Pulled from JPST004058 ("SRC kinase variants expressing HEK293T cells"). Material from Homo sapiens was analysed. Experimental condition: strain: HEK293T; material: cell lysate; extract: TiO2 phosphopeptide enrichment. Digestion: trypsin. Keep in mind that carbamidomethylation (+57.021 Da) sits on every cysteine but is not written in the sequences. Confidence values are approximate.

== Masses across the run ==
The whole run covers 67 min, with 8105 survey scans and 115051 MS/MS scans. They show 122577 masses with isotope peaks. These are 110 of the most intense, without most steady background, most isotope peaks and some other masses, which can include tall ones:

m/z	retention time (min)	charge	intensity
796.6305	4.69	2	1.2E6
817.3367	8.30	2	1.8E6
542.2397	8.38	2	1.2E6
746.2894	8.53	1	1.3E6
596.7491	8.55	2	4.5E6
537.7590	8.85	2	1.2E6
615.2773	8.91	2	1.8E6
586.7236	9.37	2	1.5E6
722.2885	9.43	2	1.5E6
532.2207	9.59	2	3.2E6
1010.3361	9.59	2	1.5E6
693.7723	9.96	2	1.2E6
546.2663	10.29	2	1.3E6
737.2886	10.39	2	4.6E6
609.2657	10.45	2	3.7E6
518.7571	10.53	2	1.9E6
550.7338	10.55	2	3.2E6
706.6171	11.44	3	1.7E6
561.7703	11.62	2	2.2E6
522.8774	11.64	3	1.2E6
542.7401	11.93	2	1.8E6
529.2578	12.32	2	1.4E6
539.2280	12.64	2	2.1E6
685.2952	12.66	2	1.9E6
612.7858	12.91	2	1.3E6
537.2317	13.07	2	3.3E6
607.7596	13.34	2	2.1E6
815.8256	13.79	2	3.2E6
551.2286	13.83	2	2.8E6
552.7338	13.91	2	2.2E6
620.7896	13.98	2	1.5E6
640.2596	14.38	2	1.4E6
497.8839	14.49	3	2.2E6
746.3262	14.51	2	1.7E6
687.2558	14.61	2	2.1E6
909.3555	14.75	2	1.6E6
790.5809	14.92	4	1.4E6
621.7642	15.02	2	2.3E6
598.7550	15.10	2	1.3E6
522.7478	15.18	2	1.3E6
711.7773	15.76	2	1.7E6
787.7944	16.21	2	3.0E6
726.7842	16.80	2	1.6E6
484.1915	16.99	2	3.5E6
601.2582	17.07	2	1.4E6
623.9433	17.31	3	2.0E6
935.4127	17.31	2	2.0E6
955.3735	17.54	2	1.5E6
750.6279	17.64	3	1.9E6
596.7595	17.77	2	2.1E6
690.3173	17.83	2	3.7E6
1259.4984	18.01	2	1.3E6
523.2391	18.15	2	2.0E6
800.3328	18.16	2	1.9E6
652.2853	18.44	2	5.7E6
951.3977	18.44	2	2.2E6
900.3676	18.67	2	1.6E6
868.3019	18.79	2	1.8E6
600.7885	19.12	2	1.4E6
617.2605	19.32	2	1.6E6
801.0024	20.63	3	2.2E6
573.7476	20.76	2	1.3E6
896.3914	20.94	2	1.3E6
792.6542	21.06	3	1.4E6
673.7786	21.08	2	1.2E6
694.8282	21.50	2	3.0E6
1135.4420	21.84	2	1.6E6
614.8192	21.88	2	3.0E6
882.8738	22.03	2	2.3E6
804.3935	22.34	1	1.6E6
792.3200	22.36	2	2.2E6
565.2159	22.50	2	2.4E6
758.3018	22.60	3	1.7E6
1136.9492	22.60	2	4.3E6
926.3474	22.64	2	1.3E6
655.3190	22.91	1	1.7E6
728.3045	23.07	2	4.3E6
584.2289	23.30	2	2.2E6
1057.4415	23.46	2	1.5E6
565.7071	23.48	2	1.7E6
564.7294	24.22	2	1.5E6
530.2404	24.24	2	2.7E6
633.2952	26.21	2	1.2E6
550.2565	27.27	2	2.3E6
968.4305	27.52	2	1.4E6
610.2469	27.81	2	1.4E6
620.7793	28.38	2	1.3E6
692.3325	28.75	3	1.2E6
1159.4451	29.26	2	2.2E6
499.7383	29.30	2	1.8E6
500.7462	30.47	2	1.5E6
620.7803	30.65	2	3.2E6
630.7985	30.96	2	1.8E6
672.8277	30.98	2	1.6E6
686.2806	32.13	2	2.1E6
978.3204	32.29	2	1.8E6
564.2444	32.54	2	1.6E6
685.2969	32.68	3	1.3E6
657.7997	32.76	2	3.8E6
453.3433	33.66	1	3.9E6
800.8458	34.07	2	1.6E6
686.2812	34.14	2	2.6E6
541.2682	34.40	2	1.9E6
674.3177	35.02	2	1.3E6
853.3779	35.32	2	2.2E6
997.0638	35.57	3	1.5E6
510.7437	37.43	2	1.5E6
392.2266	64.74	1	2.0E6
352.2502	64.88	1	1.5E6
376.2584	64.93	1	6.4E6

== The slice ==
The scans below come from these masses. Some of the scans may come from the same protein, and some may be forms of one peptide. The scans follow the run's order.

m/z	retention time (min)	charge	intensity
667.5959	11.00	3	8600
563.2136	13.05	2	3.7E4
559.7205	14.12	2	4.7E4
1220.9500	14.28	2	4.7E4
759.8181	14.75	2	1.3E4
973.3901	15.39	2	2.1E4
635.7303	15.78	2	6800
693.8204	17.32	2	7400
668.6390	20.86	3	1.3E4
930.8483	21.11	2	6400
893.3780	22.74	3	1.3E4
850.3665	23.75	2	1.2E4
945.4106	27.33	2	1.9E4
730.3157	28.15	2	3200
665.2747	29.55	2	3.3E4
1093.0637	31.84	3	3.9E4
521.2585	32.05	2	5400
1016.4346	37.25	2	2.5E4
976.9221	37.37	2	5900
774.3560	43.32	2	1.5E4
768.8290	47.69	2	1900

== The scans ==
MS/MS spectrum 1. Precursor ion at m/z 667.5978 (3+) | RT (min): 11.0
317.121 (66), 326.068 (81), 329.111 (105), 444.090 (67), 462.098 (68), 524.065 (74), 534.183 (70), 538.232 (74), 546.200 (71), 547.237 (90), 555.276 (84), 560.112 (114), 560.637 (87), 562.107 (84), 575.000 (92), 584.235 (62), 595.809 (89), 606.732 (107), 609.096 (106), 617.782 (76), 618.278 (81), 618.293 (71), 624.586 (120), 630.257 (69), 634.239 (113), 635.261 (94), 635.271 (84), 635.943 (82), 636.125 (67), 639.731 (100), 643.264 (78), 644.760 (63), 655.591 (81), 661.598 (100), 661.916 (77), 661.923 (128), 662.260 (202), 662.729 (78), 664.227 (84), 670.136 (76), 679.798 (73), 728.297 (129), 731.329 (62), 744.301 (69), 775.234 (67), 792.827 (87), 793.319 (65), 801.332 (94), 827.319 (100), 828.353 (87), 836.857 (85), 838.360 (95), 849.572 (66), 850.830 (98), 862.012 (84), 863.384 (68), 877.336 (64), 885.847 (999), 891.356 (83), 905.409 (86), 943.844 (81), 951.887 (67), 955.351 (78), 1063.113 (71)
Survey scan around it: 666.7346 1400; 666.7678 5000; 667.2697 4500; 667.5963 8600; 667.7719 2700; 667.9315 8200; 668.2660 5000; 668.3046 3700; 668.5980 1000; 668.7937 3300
Fragment ions: {"y7": 827.319, "y13^2": 728.297, "y14^2 +E": 792.827, "y16^2 +AD": 885.847, "b5": 546.200, "y5-H2O": 555.276, "y12-NH3^2": 662.260, "y15-H3PO4^2": 801.332, "y16-H3PO4^2": 836.857, "y16-NH3^2": 877.336, "b12-NH3^2": 662.729, "precursor-H2O^3": 661.598, "precursor-NH3^3": 661.923}
Best hit: TEADEDRGQGDS[Phospho]SEEAPK, 50%; alternatively TEADEDRGQGDSS[Phospho]EEAPK, 40%
The peaks do not settle the modification site.

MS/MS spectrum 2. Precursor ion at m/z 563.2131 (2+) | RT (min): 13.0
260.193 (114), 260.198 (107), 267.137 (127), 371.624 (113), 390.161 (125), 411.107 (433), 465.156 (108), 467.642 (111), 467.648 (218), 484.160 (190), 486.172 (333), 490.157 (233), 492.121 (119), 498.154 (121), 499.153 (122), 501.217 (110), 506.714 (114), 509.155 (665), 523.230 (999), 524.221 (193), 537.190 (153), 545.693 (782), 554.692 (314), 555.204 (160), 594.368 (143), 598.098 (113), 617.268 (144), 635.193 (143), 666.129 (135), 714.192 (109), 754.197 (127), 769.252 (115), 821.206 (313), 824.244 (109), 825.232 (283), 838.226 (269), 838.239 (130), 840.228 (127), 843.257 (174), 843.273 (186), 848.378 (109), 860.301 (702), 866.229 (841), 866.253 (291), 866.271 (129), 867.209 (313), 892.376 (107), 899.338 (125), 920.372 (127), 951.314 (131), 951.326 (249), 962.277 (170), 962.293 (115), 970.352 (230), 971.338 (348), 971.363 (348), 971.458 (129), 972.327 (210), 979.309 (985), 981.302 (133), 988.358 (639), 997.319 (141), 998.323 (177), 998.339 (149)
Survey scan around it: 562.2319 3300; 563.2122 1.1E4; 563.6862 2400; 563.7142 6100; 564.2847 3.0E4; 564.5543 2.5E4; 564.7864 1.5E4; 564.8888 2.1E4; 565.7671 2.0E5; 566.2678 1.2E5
Fragment ions: {"y2 +LK": 260.198, "y4 +Y[Phospho]N": 617.268, "y5 +Y[Phospho]": 860.301, "y6 +Q": 988.358, "b3 +HQY[Phospho]": 509.155, "b5 +Y[Phospho]N": 866.229, "b6 +L": 979.309, "b6^2": 490.157, "y5-NH3": 843.273, "y6-NH3": 971.338, "y6-NH3^2": 486.172, "b3-NH3": 492.121, "b6-NH3": 962.277, "a6": 951.314, "precursor-NH3^2": 554.692, "internal Y[Phospho]Y[Phospho]NL": 714.192}
Best hit: HQY[Phospho]Y[Phospho]NLK, 99%

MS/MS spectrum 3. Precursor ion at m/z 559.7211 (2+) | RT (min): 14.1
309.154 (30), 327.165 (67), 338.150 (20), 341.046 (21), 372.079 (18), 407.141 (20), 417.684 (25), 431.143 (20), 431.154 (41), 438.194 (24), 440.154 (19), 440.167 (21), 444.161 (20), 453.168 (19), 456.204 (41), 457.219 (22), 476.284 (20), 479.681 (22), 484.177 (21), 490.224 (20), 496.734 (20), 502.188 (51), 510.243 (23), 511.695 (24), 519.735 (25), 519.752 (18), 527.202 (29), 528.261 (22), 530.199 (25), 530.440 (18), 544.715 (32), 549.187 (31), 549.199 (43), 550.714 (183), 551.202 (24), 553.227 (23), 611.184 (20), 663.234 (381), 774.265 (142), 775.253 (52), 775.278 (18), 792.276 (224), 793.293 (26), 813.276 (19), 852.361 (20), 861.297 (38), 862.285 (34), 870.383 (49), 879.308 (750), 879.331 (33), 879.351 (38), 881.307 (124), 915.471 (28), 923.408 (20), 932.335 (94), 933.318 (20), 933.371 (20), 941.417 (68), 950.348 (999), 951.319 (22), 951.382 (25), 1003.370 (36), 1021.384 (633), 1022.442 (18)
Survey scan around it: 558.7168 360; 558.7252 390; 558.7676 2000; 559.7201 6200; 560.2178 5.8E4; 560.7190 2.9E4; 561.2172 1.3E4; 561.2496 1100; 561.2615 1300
Fragment ions: {"y3 +Y[Phospho]MR": 549.187, "y4 +N": 663.234, "y5 +E": 792.276, "y6 +S": 879.308, "y6^2": 440.154, "y7 +A": 950.348, "y8 +A": 1021.384, "b4": 327.165, "b5 +E": 456.204, "b7 +NY[Phospho]": 813.276, "y5-H2O": 774.265, "y5-NH3": 775.253, "y6-H2O": 861.297, "y6-NH3": 862.285, "y6-H2O^2": 431.154, "y7-H2O": 932.335, "y7-NH3": 933.318, "y8-H2O": 1003.370, "y8-H2O^2": 502.188, "b4-H2O": 309.154, "b5-H2O": 438.194, "b6-NH3": 553.227, "precursor-H2O^2": 550.714, "precursor-NH3^2": 551.202}
Best hit: PAASENY[Phospho]MR, 99%

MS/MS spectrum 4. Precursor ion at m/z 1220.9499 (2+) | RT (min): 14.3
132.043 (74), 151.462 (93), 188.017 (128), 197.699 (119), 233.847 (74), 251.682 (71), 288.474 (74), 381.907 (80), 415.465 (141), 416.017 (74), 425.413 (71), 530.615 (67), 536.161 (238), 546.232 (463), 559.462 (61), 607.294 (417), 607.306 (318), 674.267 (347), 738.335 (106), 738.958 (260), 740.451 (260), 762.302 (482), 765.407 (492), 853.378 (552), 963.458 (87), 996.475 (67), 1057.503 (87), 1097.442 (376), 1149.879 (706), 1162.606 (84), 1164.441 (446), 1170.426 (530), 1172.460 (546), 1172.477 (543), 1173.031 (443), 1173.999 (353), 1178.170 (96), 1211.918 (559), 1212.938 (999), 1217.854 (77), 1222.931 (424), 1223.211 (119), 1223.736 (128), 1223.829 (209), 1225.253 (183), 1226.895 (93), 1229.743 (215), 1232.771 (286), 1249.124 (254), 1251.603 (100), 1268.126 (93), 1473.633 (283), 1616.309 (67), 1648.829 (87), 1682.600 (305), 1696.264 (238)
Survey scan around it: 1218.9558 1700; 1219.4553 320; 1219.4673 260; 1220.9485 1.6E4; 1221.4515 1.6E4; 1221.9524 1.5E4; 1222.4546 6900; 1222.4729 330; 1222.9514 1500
Fragment ions: {"y6": 607.306, "y7 +M": 738.335, "y8 +D": 853.378, "y10 +ED": 1097.442}
Best hit: S[Phospho]QNSQESTADESEDDMSSQASK, 30%; alternatively SQNSQESTADES[Phospho]EDDMSSQASK, 15%; alternatively SQNSQES[Phospho]TADESEDDMSSQASK, 5%; alternatively SQNSQEST[Phospho]ADESEDDMSSQASK, 5%
The peaks do not settle the modification site.

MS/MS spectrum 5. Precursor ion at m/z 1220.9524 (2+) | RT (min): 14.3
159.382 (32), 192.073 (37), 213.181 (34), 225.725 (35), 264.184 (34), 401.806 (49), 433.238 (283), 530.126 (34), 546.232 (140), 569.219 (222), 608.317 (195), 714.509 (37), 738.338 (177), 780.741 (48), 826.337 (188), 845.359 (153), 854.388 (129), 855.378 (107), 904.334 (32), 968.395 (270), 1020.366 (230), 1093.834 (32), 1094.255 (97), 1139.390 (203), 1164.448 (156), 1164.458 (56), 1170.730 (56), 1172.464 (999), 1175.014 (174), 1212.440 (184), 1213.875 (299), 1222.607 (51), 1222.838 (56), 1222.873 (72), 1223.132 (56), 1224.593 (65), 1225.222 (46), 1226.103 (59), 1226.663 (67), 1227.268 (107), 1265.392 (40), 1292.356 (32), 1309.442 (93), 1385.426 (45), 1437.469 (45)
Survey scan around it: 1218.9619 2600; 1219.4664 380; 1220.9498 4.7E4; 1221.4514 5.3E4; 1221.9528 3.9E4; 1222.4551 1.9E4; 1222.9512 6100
Fragment ions: {"y4": 433.238, "y7 +MSS": 738.338, "y9 +DD": 968.395, "precursor-NH3^2": 1212.440}
Best hit: SQNSQESTADES[Phospho]EDDMSSQASK, 25%; alternatively S[Phospho]QNSQESTADESEDDMSSQASK, 15%; alternatively SQNSQES[Phospho]TADESEDDMSSQASK, 10%; alternatively SQNSQEST[Phospho]ADESEDDMSSQASK, 5%
The peaks do not settle the modification site.

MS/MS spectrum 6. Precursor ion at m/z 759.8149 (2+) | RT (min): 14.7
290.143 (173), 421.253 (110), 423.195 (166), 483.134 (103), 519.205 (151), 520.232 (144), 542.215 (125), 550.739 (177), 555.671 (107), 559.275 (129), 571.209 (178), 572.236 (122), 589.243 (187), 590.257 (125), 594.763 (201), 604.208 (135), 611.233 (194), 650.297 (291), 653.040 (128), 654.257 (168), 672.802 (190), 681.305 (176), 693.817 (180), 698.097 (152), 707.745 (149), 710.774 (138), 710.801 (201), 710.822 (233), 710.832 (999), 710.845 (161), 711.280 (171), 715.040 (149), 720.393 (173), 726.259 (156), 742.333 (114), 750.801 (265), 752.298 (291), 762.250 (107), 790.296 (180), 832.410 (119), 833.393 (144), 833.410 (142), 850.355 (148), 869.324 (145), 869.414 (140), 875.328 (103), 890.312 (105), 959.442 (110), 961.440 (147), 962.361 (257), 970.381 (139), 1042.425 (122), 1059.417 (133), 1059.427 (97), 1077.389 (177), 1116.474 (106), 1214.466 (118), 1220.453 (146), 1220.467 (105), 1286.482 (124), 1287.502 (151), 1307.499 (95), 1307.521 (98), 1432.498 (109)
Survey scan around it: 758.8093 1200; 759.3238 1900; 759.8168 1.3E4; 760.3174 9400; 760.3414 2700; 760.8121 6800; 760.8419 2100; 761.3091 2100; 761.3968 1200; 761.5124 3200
Fragment ions: {"y6": 650.297, "y9 +ES[Phospho]L": 1059.427, "b5": 589.243, "b7 +S[Phospho]L": 869.324, "b8 +T": 970.381, "b10 +ED": 1214.466, "y8-H3PO4": 832.410, "y9-H3PO4": 961.440, "b10-H3PO4": 1116.474, "precursor-H3PO4^2": 710.822, "precursor-H2O^2": 750.801}
Best hit: SEDKES[Phospho]LTEDASK, 90%

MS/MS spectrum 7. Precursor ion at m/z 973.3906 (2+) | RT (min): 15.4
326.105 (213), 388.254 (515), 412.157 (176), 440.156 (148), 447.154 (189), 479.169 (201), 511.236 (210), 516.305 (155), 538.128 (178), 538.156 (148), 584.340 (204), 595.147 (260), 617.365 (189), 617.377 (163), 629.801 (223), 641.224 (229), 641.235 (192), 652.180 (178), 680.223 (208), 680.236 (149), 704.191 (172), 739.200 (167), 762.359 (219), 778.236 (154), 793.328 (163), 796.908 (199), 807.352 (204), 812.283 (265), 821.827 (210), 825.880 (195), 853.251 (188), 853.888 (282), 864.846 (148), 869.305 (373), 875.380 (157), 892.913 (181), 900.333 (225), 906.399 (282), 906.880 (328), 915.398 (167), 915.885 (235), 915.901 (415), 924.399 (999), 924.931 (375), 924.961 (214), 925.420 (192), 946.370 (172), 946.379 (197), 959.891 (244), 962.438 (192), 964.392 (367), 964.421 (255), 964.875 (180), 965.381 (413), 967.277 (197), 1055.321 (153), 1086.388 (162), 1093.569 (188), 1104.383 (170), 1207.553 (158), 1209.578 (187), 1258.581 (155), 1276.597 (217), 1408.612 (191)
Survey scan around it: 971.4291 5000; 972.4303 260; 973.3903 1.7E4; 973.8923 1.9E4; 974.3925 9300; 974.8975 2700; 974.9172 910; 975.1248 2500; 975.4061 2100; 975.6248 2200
Fragment ions: {"precursor-H3PO4^2": 924.399, "precursor-H2O^2": 964.392, "precursor-NH3^2": 964.875, "precursor-NH3^2 isotope": 965.381}
Best hit: YLTGT[Phospho]YVQEES[Phospho]PEGGR, 35%; alternatively YLTGTY[Phospho]VQEES[Phospho]PEGGR, 15%; alternatively YLT[Phospho]GTYVQEES[Phospho]PEGGR, 10%
The peaks do not settle the modification site.

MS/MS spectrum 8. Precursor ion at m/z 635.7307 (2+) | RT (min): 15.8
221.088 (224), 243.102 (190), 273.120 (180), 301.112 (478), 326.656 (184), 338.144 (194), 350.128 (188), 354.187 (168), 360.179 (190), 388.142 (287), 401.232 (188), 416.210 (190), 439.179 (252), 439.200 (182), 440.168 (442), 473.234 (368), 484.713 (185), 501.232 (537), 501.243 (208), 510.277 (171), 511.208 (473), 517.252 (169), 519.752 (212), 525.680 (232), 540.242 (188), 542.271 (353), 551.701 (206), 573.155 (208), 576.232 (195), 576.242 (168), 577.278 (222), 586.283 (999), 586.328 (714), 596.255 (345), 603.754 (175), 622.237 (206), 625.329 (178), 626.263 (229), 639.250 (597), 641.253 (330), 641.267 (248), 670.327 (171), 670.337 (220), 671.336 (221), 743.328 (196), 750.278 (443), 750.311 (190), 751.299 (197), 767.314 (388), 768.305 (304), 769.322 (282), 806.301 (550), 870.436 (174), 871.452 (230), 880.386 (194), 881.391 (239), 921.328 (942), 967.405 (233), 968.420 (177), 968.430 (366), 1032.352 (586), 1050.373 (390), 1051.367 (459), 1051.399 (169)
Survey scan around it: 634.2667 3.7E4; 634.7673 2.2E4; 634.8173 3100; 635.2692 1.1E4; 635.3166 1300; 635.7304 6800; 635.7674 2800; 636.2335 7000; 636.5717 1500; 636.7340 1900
Fragment ions: {"y4": 576.242, "y6 +DD": 806.301, "y7 +D": 921.328, "y8 +E": 1050.373, "y8^2": 525.680, "b2 +GY": 221.088, "b3 +E": 350.128, "y8-H2O": 1032.352}
Best hit: GYEDDDY[Phospho]VSK, 85%

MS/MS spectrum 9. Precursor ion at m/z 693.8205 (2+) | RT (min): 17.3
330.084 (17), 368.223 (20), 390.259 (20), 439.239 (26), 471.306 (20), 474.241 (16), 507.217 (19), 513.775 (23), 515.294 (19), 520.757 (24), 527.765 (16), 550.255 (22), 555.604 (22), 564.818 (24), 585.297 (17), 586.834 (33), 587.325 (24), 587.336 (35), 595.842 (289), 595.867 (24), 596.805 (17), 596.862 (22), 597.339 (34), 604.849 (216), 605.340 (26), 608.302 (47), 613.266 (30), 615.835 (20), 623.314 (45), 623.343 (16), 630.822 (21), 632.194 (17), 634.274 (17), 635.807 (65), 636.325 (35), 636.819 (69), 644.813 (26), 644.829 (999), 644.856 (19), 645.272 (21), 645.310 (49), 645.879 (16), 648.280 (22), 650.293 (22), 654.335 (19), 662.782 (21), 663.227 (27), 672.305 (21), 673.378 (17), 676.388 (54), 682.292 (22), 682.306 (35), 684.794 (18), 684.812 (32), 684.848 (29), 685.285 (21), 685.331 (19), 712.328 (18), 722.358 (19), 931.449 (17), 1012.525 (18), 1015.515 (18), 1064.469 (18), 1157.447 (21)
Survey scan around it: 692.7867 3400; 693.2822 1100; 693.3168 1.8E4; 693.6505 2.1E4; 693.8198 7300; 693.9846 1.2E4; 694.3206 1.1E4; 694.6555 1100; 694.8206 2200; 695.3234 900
Fragment ions: {"y5": 613.266, "y5-H3PO4": 515.294, "y6-H3PO4": 682.292, "b6-H3PO4": 676.388, "precursor-H3PO4^2": 644.829, "precursor-H2O^2": 684.812}
Best hit: TVLRHS[Phospho]GS[Phospho]LTR, 35%; alternatively TVLRHS[Phospho]GSLT[Phospho]R, 15%; alternatively T[Phospho]VLRHSGS[Phospho]LTR, 5%
The peaks do not settle the modification site.

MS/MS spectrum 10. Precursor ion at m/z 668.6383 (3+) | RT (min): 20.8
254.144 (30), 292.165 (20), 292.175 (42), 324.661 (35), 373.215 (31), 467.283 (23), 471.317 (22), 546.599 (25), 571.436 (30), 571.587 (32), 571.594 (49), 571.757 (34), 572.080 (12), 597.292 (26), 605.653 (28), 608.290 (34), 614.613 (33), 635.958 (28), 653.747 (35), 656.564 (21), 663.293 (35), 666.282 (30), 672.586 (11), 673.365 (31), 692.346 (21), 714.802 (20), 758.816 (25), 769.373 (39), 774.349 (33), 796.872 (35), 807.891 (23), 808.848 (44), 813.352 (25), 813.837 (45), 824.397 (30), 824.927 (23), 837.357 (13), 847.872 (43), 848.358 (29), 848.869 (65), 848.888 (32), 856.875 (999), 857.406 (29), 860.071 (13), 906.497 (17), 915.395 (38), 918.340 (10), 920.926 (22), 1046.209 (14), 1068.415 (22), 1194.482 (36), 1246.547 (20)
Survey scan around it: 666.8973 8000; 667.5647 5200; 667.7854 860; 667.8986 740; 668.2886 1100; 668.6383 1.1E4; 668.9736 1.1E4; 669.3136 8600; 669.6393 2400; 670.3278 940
Fragment ions: {"y8": 1194.482, "y9^2 +H": 666.282, "y11^2 +AN": 758.816, "y13^2 +PV": 856.875, "y13^3": 571.587, "y14^2 +K": 920.926, "b2 +YK": 292.165, "b6": 673.365, "b14^2": 915.395, "y13-H2O^2": 847.872, "y13-NH3^2": 848.358}
Best hit: YKPVANHQY[Phospho]NIEYER, 45%; alternatively YKPVANHQYNIEY[Phospho]ER, 40%
The peaks do not settle the modification site.

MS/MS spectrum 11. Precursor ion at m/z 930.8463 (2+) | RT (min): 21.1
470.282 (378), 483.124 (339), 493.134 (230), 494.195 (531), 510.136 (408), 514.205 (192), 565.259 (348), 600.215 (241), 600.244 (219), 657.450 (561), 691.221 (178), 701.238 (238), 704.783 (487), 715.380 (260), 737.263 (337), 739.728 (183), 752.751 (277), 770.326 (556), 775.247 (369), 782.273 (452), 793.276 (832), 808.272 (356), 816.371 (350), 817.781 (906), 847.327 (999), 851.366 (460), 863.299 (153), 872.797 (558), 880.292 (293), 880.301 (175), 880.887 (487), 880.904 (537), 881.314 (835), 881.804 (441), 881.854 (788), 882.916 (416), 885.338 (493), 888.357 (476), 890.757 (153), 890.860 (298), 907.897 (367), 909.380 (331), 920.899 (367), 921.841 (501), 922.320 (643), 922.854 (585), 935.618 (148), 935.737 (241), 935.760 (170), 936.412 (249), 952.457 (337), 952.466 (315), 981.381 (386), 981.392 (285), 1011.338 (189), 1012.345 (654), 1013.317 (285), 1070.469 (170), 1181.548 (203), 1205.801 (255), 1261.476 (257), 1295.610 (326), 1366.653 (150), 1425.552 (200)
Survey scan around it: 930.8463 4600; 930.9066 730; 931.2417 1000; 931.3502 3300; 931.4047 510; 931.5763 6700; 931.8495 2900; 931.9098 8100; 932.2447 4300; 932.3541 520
Fragment ions: {"y5": 793.276, "y6 +S": 880.301, "y7 +M": 1011.338, "y9 +HI": 1261.476, "y10^2 +Y[Phospho]": 752.751, "y12^2 +QE": 881.314, "b4": 600.215, "b5 +H": 737.263, "b7 +IM": 981.392, "y5-H2O": 775.247, "y11-H2O^2": 808.272, "y12-NH3^2": 872.797, "precursor-H3PO4^2": 881.854, "precursor-H2O^2": 921.841, "precursor-NH3^2": 922.320, "internal EY[Phospho]H": 510.136}
Best hit: VQEY[Phospho]HIMSSCY[Phospho]QR, 98%

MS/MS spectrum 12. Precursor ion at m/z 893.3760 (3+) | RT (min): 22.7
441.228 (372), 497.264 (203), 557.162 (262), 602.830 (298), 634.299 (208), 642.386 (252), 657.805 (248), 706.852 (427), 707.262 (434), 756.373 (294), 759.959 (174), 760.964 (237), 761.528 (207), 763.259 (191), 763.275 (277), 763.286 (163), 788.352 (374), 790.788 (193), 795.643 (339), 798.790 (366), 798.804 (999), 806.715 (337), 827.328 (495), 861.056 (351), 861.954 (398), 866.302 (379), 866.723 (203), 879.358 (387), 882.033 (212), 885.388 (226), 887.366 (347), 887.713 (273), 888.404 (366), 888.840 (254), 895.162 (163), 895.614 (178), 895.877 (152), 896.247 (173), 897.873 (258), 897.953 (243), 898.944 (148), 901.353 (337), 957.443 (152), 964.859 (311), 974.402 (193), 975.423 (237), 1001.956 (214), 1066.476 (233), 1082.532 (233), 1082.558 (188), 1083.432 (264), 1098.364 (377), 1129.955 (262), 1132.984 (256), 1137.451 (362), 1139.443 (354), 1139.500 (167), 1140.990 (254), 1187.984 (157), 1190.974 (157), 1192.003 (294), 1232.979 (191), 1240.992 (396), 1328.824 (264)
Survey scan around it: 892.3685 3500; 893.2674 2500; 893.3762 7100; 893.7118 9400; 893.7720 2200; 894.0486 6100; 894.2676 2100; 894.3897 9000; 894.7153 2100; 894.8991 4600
Fragment ions: {"y10^2": 763.275, "y11^2 +A": 798.804, "y16^2": 1139.443, "y18^3 +TT": 827.328, "b9": 1082.532, "b11^2 +AN": 634.299, "b16^2": 1001.956, "b17^2 +E": 1066.476, "b18^2 +Y[Phospho]": 1187.984, "b5-H2O": 497.264, "precursor-H2O^3": 887.366, "precursor-NH3^3": 887.713}
Best hit: VVTTNY[Phospho]KPVANHQY[Phospho]NIEY[Phospho]ER, 40%

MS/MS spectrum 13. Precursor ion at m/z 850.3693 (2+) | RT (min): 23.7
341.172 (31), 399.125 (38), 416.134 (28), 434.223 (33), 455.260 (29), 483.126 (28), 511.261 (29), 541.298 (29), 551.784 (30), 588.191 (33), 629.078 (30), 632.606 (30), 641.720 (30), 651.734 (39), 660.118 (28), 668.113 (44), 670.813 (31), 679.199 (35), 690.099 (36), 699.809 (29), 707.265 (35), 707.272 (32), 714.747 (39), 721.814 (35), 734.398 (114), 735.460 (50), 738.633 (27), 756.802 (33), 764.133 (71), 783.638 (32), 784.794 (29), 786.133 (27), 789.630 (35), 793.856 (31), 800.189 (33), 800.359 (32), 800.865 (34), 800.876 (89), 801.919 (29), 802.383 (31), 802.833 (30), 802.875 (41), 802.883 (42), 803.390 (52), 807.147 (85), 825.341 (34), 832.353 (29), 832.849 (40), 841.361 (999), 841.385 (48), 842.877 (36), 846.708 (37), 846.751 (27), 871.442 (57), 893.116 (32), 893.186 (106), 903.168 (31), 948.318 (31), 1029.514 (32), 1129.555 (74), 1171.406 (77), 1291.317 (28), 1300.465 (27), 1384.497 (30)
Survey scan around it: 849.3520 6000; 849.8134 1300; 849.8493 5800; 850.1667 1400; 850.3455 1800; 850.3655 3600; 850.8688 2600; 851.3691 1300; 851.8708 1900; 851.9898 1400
Fragment ions: {"y6": 734.398, "y7 +H": 871.442, "y11^2": 721.814, "b3-H2O": 483.126, "b7-H2O": 948.318, "precursor-H2O^2": 841.361}
Best hit: EQY[Phospho]AQEHGLNFQR, 90%

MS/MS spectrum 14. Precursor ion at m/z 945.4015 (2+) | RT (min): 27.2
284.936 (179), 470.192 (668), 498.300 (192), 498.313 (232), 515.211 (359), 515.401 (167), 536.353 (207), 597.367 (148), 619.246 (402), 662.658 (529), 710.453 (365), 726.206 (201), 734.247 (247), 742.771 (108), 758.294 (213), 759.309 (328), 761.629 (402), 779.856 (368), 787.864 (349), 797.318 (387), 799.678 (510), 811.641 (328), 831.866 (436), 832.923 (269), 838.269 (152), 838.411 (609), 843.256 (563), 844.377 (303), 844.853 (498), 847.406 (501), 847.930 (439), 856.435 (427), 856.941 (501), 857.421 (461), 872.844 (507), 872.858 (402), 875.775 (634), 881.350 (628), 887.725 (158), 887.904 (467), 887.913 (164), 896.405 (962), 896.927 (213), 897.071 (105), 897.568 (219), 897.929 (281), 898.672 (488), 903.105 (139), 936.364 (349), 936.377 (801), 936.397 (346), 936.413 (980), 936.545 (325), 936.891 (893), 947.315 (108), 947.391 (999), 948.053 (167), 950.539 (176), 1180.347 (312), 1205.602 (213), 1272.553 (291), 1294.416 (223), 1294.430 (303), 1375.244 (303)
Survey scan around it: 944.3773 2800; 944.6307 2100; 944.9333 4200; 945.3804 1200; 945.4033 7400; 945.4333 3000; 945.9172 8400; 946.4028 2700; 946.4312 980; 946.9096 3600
Fragment ions: {"y4": 498.300, "y5 +V": 597.367, "y6 +L": 710.453, "y8 +PE": 936.545, "y14^2": 844.377, "b10": 1180.347, "b5-H3PO4": 515.211, "precursor-H3PO4^2": 896.405, "precursor-H2O^2": 936.397, "precursor-NH3^2": 936.891}
Best hit: SDDS[Phospho]KS[Phospho]SSPELVTHLK, 10%; alternatively S[Phospho]DDSKSSS[Phospho]PELVTHLK, 10%; alternatively SDDS[Phospho]KSS[Phospho]SPELVTHLK, 10%; alternatively SDDSKS[Phospho]S[Phospho]SPELVTHLK, 10%
The peaks do not settle the modification site.

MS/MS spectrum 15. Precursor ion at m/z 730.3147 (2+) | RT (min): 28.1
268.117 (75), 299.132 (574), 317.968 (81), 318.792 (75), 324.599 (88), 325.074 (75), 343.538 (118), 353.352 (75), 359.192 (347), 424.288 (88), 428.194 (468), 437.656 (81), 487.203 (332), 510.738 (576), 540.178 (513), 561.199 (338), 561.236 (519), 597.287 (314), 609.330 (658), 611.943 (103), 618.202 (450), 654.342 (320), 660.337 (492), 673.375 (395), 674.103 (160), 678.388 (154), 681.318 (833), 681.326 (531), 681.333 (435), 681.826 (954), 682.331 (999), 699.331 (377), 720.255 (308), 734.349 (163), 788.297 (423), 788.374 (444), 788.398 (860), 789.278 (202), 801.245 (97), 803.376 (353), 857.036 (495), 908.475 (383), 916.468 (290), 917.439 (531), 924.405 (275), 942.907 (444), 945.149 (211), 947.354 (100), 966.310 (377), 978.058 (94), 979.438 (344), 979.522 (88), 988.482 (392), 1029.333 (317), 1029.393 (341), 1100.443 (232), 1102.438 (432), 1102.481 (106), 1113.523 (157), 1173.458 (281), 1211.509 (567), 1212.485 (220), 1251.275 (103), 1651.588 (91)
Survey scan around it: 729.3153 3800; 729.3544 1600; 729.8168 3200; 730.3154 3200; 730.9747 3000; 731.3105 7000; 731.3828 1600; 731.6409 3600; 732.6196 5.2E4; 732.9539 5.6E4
Fragment ions: {"y7": 673.375, "y8 +D": 788.398, "y9 +Q": 916.468, "y12 +GS[Phospho]A": 1211.509, "b9": 1029.393, "b10 +A": 1100.443, "y12-H3PO4": 1113.523, "precursor-H3PO4^2": 681.326}
Best hit: TFGS[Phospho]AQDLEAAGGR, 85%

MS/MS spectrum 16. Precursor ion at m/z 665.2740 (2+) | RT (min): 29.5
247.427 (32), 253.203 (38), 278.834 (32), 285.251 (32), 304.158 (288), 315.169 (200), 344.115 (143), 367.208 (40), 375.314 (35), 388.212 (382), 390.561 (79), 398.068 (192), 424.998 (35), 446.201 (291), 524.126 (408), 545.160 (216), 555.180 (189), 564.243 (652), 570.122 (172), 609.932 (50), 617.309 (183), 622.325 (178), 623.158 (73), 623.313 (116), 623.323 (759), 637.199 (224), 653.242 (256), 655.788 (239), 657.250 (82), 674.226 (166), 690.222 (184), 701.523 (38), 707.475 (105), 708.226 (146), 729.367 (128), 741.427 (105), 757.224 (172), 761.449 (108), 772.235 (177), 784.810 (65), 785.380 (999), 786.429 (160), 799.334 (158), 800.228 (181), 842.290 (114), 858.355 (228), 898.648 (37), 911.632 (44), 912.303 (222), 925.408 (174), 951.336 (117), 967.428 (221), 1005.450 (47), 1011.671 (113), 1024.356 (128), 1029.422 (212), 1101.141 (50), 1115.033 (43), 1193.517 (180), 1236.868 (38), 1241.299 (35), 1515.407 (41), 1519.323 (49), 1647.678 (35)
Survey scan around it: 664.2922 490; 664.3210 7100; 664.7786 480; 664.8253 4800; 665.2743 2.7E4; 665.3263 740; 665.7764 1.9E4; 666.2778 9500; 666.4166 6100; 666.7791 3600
Fragment ions: {"y4": 388.212, "y6 +FS": 622.325, "y7 +Y": 785.380, "y9^2 +VY[Phospho]": 564.243, "b4": 545.160, "b5 +Y": 708.226, "b5-H2O": 690.222}
Best hit: SDVY[Phospho]YFSPSGK, 90%

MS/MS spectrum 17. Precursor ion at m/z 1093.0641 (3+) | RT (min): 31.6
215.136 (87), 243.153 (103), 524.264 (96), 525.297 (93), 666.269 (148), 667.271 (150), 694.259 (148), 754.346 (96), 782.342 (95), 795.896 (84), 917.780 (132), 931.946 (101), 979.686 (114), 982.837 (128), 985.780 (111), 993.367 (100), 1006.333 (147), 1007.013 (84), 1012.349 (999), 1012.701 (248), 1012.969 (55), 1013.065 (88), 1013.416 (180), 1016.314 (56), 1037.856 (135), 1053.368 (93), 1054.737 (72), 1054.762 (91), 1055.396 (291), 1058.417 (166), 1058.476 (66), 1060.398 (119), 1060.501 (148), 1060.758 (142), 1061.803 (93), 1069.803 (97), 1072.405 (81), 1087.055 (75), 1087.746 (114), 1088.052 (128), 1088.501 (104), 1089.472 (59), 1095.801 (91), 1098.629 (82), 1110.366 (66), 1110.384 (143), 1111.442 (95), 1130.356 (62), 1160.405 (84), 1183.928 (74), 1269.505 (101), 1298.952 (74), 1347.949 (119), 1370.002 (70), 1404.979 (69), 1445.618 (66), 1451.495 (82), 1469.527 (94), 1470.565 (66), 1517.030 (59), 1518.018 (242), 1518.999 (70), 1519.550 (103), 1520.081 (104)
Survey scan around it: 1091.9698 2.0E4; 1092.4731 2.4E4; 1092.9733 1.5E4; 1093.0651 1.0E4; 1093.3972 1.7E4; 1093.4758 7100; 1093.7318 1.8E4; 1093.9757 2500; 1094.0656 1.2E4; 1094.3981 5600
Fragment ions: {"y4": 524.264, "y17^2": 1110.366, "y22^2": 1404.979, "y23^2 +E": 1469.527, "y24^2 +P": 1518.018, "y24^3": 1012.349, "b9": 1058.417, "b25-H3PO4^2": 1517.030, "a2": 215.136, "precursor-H3PO4^3": 1060.398, "precursor-H2O^3": 1087.055}
Best hit: EIPEDVDMEEEKES[Phospho]EDS[Phospho]DEENDFTEK, 45%; alternatively EIPEDVDMEEEKESEDS[Phospho]DEENDFT[Phospho]EK, 10%; alternatively GGMNDDEDFY[Phospho]DEDMGDGGGGSYRSRDHDK, 5%

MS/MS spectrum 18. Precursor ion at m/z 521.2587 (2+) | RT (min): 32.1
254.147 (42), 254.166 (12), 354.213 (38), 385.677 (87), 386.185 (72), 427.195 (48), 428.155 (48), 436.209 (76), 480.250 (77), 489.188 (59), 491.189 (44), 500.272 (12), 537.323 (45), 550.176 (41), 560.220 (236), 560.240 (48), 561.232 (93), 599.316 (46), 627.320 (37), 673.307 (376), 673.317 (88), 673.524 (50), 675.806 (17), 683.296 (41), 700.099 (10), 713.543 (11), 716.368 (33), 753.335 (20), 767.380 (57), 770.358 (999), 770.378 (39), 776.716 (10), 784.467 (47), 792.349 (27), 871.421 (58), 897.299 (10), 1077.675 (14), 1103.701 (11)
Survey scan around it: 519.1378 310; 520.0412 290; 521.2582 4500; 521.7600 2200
Fragment ions: {"y3 +Y[Phospho]AR": 489.188, "y4 +A": 560.220, "y5 +L": 673.307, "y6 +P": 770.358, "y6^2": 385.677, "y7 +T": 871.421, "y7^2": 436.209, "y6-NH3": 753.335, "y7-H2O^2": 427.195, "b3-H2O": 254.147, "internal LAY[Phospho]": 428.155}
Best hit: GLTPLAY[Phospho]AR, 99%

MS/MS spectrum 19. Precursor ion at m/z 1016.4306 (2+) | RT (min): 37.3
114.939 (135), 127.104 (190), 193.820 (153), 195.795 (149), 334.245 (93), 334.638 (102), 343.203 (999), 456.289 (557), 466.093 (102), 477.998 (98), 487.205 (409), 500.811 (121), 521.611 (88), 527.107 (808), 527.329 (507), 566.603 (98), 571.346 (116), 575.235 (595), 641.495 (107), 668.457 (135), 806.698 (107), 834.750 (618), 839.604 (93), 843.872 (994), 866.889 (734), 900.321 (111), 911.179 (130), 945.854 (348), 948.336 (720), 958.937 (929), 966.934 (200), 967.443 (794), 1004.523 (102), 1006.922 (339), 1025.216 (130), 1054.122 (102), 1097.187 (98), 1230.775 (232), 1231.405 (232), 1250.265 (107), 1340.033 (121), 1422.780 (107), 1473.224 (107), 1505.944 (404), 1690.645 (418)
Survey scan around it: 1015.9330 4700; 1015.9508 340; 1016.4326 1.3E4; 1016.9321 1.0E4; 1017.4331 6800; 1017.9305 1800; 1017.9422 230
Fragment ions: {"y3 +PAR": 343.203, "y4 +L": 456.289, "y5 +A": 527.329, "precursor-H3PO4^2": 967.443, "internal EEEV": 487.205}
Best hit: S[Phospho]EEEVESDDEYLALPAR, 45%; alternatively SEEEVESDDEY[Phospho]LALPAR, 10%
The peaks do not settle the modification site.

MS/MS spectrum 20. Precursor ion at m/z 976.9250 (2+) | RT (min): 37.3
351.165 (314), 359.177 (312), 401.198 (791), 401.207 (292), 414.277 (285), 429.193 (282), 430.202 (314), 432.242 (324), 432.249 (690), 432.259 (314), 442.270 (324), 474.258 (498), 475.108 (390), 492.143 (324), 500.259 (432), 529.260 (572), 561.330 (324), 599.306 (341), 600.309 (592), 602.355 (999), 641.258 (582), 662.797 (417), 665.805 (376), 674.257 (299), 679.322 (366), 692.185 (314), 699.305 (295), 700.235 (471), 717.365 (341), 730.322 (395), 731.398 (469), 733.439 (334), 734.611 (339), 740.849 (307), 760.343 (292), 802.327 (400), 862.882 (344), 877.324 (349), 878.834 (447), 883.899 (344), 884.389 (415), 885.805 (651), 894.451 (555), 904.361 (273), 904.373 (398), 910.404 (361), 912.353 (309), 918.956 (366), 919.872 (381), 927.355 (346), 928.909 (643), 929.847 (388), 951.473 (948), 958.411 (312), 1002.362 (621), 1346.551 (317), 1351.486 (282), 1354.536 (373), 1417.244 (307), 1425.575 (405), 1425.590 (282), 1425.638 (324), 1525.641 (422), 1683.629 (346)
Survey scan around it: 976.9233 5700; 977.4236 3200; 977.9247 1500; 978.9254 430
Fragment ions: {"y4": 432.242, "y6 +GI": 602.355, "y7 +E": 731.398, "y8 +Y": 894.451, "y9 +G": 951.473, "y11 +CY[Phospho]": 1354.536, "y12 +A": 1425.575, "y15^2 +IEV": 883.899, "b4": 429.193, "b6 +VA": 599.306, "b8 +CY[Phospho]": 1002.362, "b11 +GYE": 1351.486}
Best hit: ADIEVACY[Phospho]GYEGIDAVK, 99%

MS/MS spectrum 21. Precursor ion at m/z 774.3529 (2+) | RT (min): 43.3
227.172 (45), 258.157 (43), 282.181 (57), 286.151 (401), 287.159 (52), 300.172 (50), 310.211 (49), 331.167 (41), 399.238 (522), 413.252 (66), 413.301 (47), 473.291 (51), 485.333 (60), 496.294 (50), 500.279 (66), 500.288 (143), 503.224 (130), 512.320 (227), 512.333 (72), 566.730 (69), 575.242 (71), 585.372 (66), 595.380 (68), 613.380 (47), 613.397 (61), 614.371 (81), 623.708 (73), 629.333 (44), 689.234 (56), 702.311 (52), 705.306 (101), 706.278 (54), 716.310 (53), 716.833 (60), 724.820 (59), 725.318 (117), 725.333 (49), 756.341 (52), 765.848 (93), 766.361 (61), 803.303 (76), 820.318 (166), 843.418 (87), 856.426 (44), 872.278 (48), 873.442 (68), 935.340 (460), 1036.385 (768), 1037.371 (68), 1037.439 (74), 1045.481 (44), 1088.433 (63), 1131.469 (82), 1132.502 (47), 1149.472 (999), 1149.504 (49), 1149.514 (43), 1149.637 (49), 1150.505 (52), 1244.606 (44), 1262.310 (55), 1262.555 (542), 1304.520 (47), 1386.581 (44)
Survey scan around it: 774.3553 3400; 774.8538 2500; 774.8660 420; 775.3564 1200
Fragment ions: {"y3 +IY[Phospho]K": 503.224, "y6 +DSD": 820.318, "y7 +D": 935.340, "y8 +T": 1036.385, "y9 +L": 1149.472, "y9^2": 575.242, "y10 +I": 1262.555, "y11^2 +W": 724.820, "b2 +VW": 286.151, "b3 +I": 399.238, "b4 +L": 512.320, "b5 +T": 613.380, "b7 +DD": 843.418, "b9 +SD": 1045.481, "y9-H2O": 1131.469, "y9-NH3^2": 566.730, "y11-NH3^2": 716.310, "a2": 258.157, "a5": 585.372, "precursor-NH3^2": 765.848, "internal WI": 300.172, "internal WIL": 413.252}
Best hit: VWILTDDSDIY[Phospho]K, 99%

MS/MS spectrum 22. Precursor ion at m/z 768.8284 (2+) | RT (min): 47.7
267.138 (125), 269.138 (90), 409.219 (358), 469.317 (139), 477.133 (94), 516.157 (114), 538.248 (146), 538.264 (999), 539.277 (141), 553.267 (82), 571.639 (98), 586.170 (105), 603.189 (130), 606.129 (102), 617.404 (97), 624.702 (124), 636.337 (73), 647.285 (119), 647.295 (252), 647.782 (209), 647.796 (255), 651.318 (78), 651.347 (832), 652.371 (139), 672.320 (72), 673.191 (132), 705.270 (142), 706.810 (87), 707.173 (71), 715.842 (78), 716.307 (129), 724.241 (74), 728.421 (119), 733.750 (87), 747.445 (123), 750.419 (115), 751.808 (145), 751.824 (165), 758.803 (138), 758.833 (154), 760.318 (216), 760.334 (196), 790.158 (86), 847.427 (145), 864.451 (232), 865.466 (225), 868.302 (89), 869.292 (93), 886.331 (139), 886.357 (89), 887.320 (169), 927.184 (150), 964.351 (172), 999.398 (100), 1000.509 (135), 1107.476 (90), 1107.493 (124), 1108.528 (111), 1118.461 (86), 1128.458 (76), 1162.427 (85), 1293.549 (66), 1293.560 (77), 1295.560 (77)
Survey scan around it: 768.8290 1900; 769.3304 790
Fragment ions: {"y3 +FSR": 409.219, "y4 +E": 538.264, "y5 +L": 651.347, "y6 +V": 750.419, "y7 +N": 864.451, "y8 +Y[Phospho]": 1107.493, "y9 +W": 1293.560, "y9^2": 647.285, "b4": 673.191, "b7 +NVL": 999.398, "b8 +E": 1128.458, "y7-NH3": 847.427, "b6-H2O": 868.302, "b6-NH3": 869.292, "precursor-NH3^2": 760.318}
Best hit: DQWY[Phospho]NVLEFSR, 99%

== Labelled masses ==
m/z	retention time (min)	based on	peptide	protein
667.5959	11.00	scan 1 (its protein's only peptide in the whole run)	TEADEDRGQGDS[Phospho]SEEAPK (site uncertain)	SUSD5 (rests on one peptide)
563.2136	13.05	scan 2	HQY[Phospho]Y[Phospho]NLK	GTF2F2
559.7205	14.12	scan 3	PAASENY[Phospho]MR	GTF2F2
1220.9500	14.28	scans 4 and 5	S[Phospho]QNSQESTADESEDDMSSQASK (only a guess)	FANCD2, if the peptide is right
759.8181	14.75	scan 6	SEDKES[Phospho]LTEDASK	FANCD2
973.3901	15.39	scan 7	YLTGT[Phospho]YVQEES[Phospho]PEGGR (only a guess)	AGAP3 (or a close relative), if the peptide is right
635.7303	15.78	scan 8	GYEDDDY[Phospho]VSK	CCNH
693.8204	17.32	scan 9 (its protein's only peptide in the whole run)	TVLRHS[Phospho]GS[Phospho]LTR (only a guess)	ATP11A, if the peptide is right (rests on one peptide)
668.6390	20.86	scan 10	YKPVANHQY[Phospho]NIEYER (site uncertain)	GTF2F2
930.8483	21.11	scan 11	VQEY[Phospho]HIMSSCY[Phospho]QR	FANCD2
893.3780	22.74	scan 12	VVTTNY[Phospho]KPVANHQY[Phospho]NIEY[Phospho]ER (only a guess)	GTF2F2, if the peptide is right
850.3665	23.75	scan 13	EQY[Phospho]AQEHGLNFQR	PMVK
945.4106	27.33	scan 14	SDDS[Phospho]KS[Phospho]SSPELVTHLK (only a guess)	ARHGAP1, if the peptide is right
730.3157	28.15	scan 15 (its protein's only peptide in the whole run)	TFGS[Phospho]AQDLEAAGGR	ZNF324 (rests on one peptide)
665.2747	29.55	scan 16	SDVY[Phospho]YFSPSGK	MBD2
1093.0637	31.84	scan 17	EIPEDVDMEEEKES[Phospho]EDS[Phospho]DEENDFTEK (only a guess)	WDR75, if the peptide is right
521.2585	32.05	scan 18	GLTPLAY[Phospho]AR	AGAP3
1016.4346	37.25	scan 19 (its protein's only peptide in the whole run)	S[Phospho]EEEVESDDEYLALPAR (only a guess)	CEP68, if the peptide is right (rests on one peptide)
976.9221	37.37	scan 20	ADIEVACY[Phospho]GYEGIDAVK	EIF2S1
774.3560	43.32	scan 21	VWILTDDSDIY[Phospho]K	WDR75
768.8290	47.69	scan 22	DQWY[Phospho]NVLEFSR	DCUN1D5

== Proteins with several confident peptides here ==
- Scans 2, 3 and 10: 3 peptides of General transcription factor IIF subunit 2 (GTF2F2, P13984). These scans cover residues 118-126, 153-167 and 194-200 of its 249 residues. Scan 12 may belong here too.
- Scans 6 and 11: 2 peptides of Fanconi anemia group D2 protein (FANCD2, Q9BXW9). These scans cover residues 10-22 and 1052-1064 of its 1451 residues. Scans 4 and 5 may belong here too.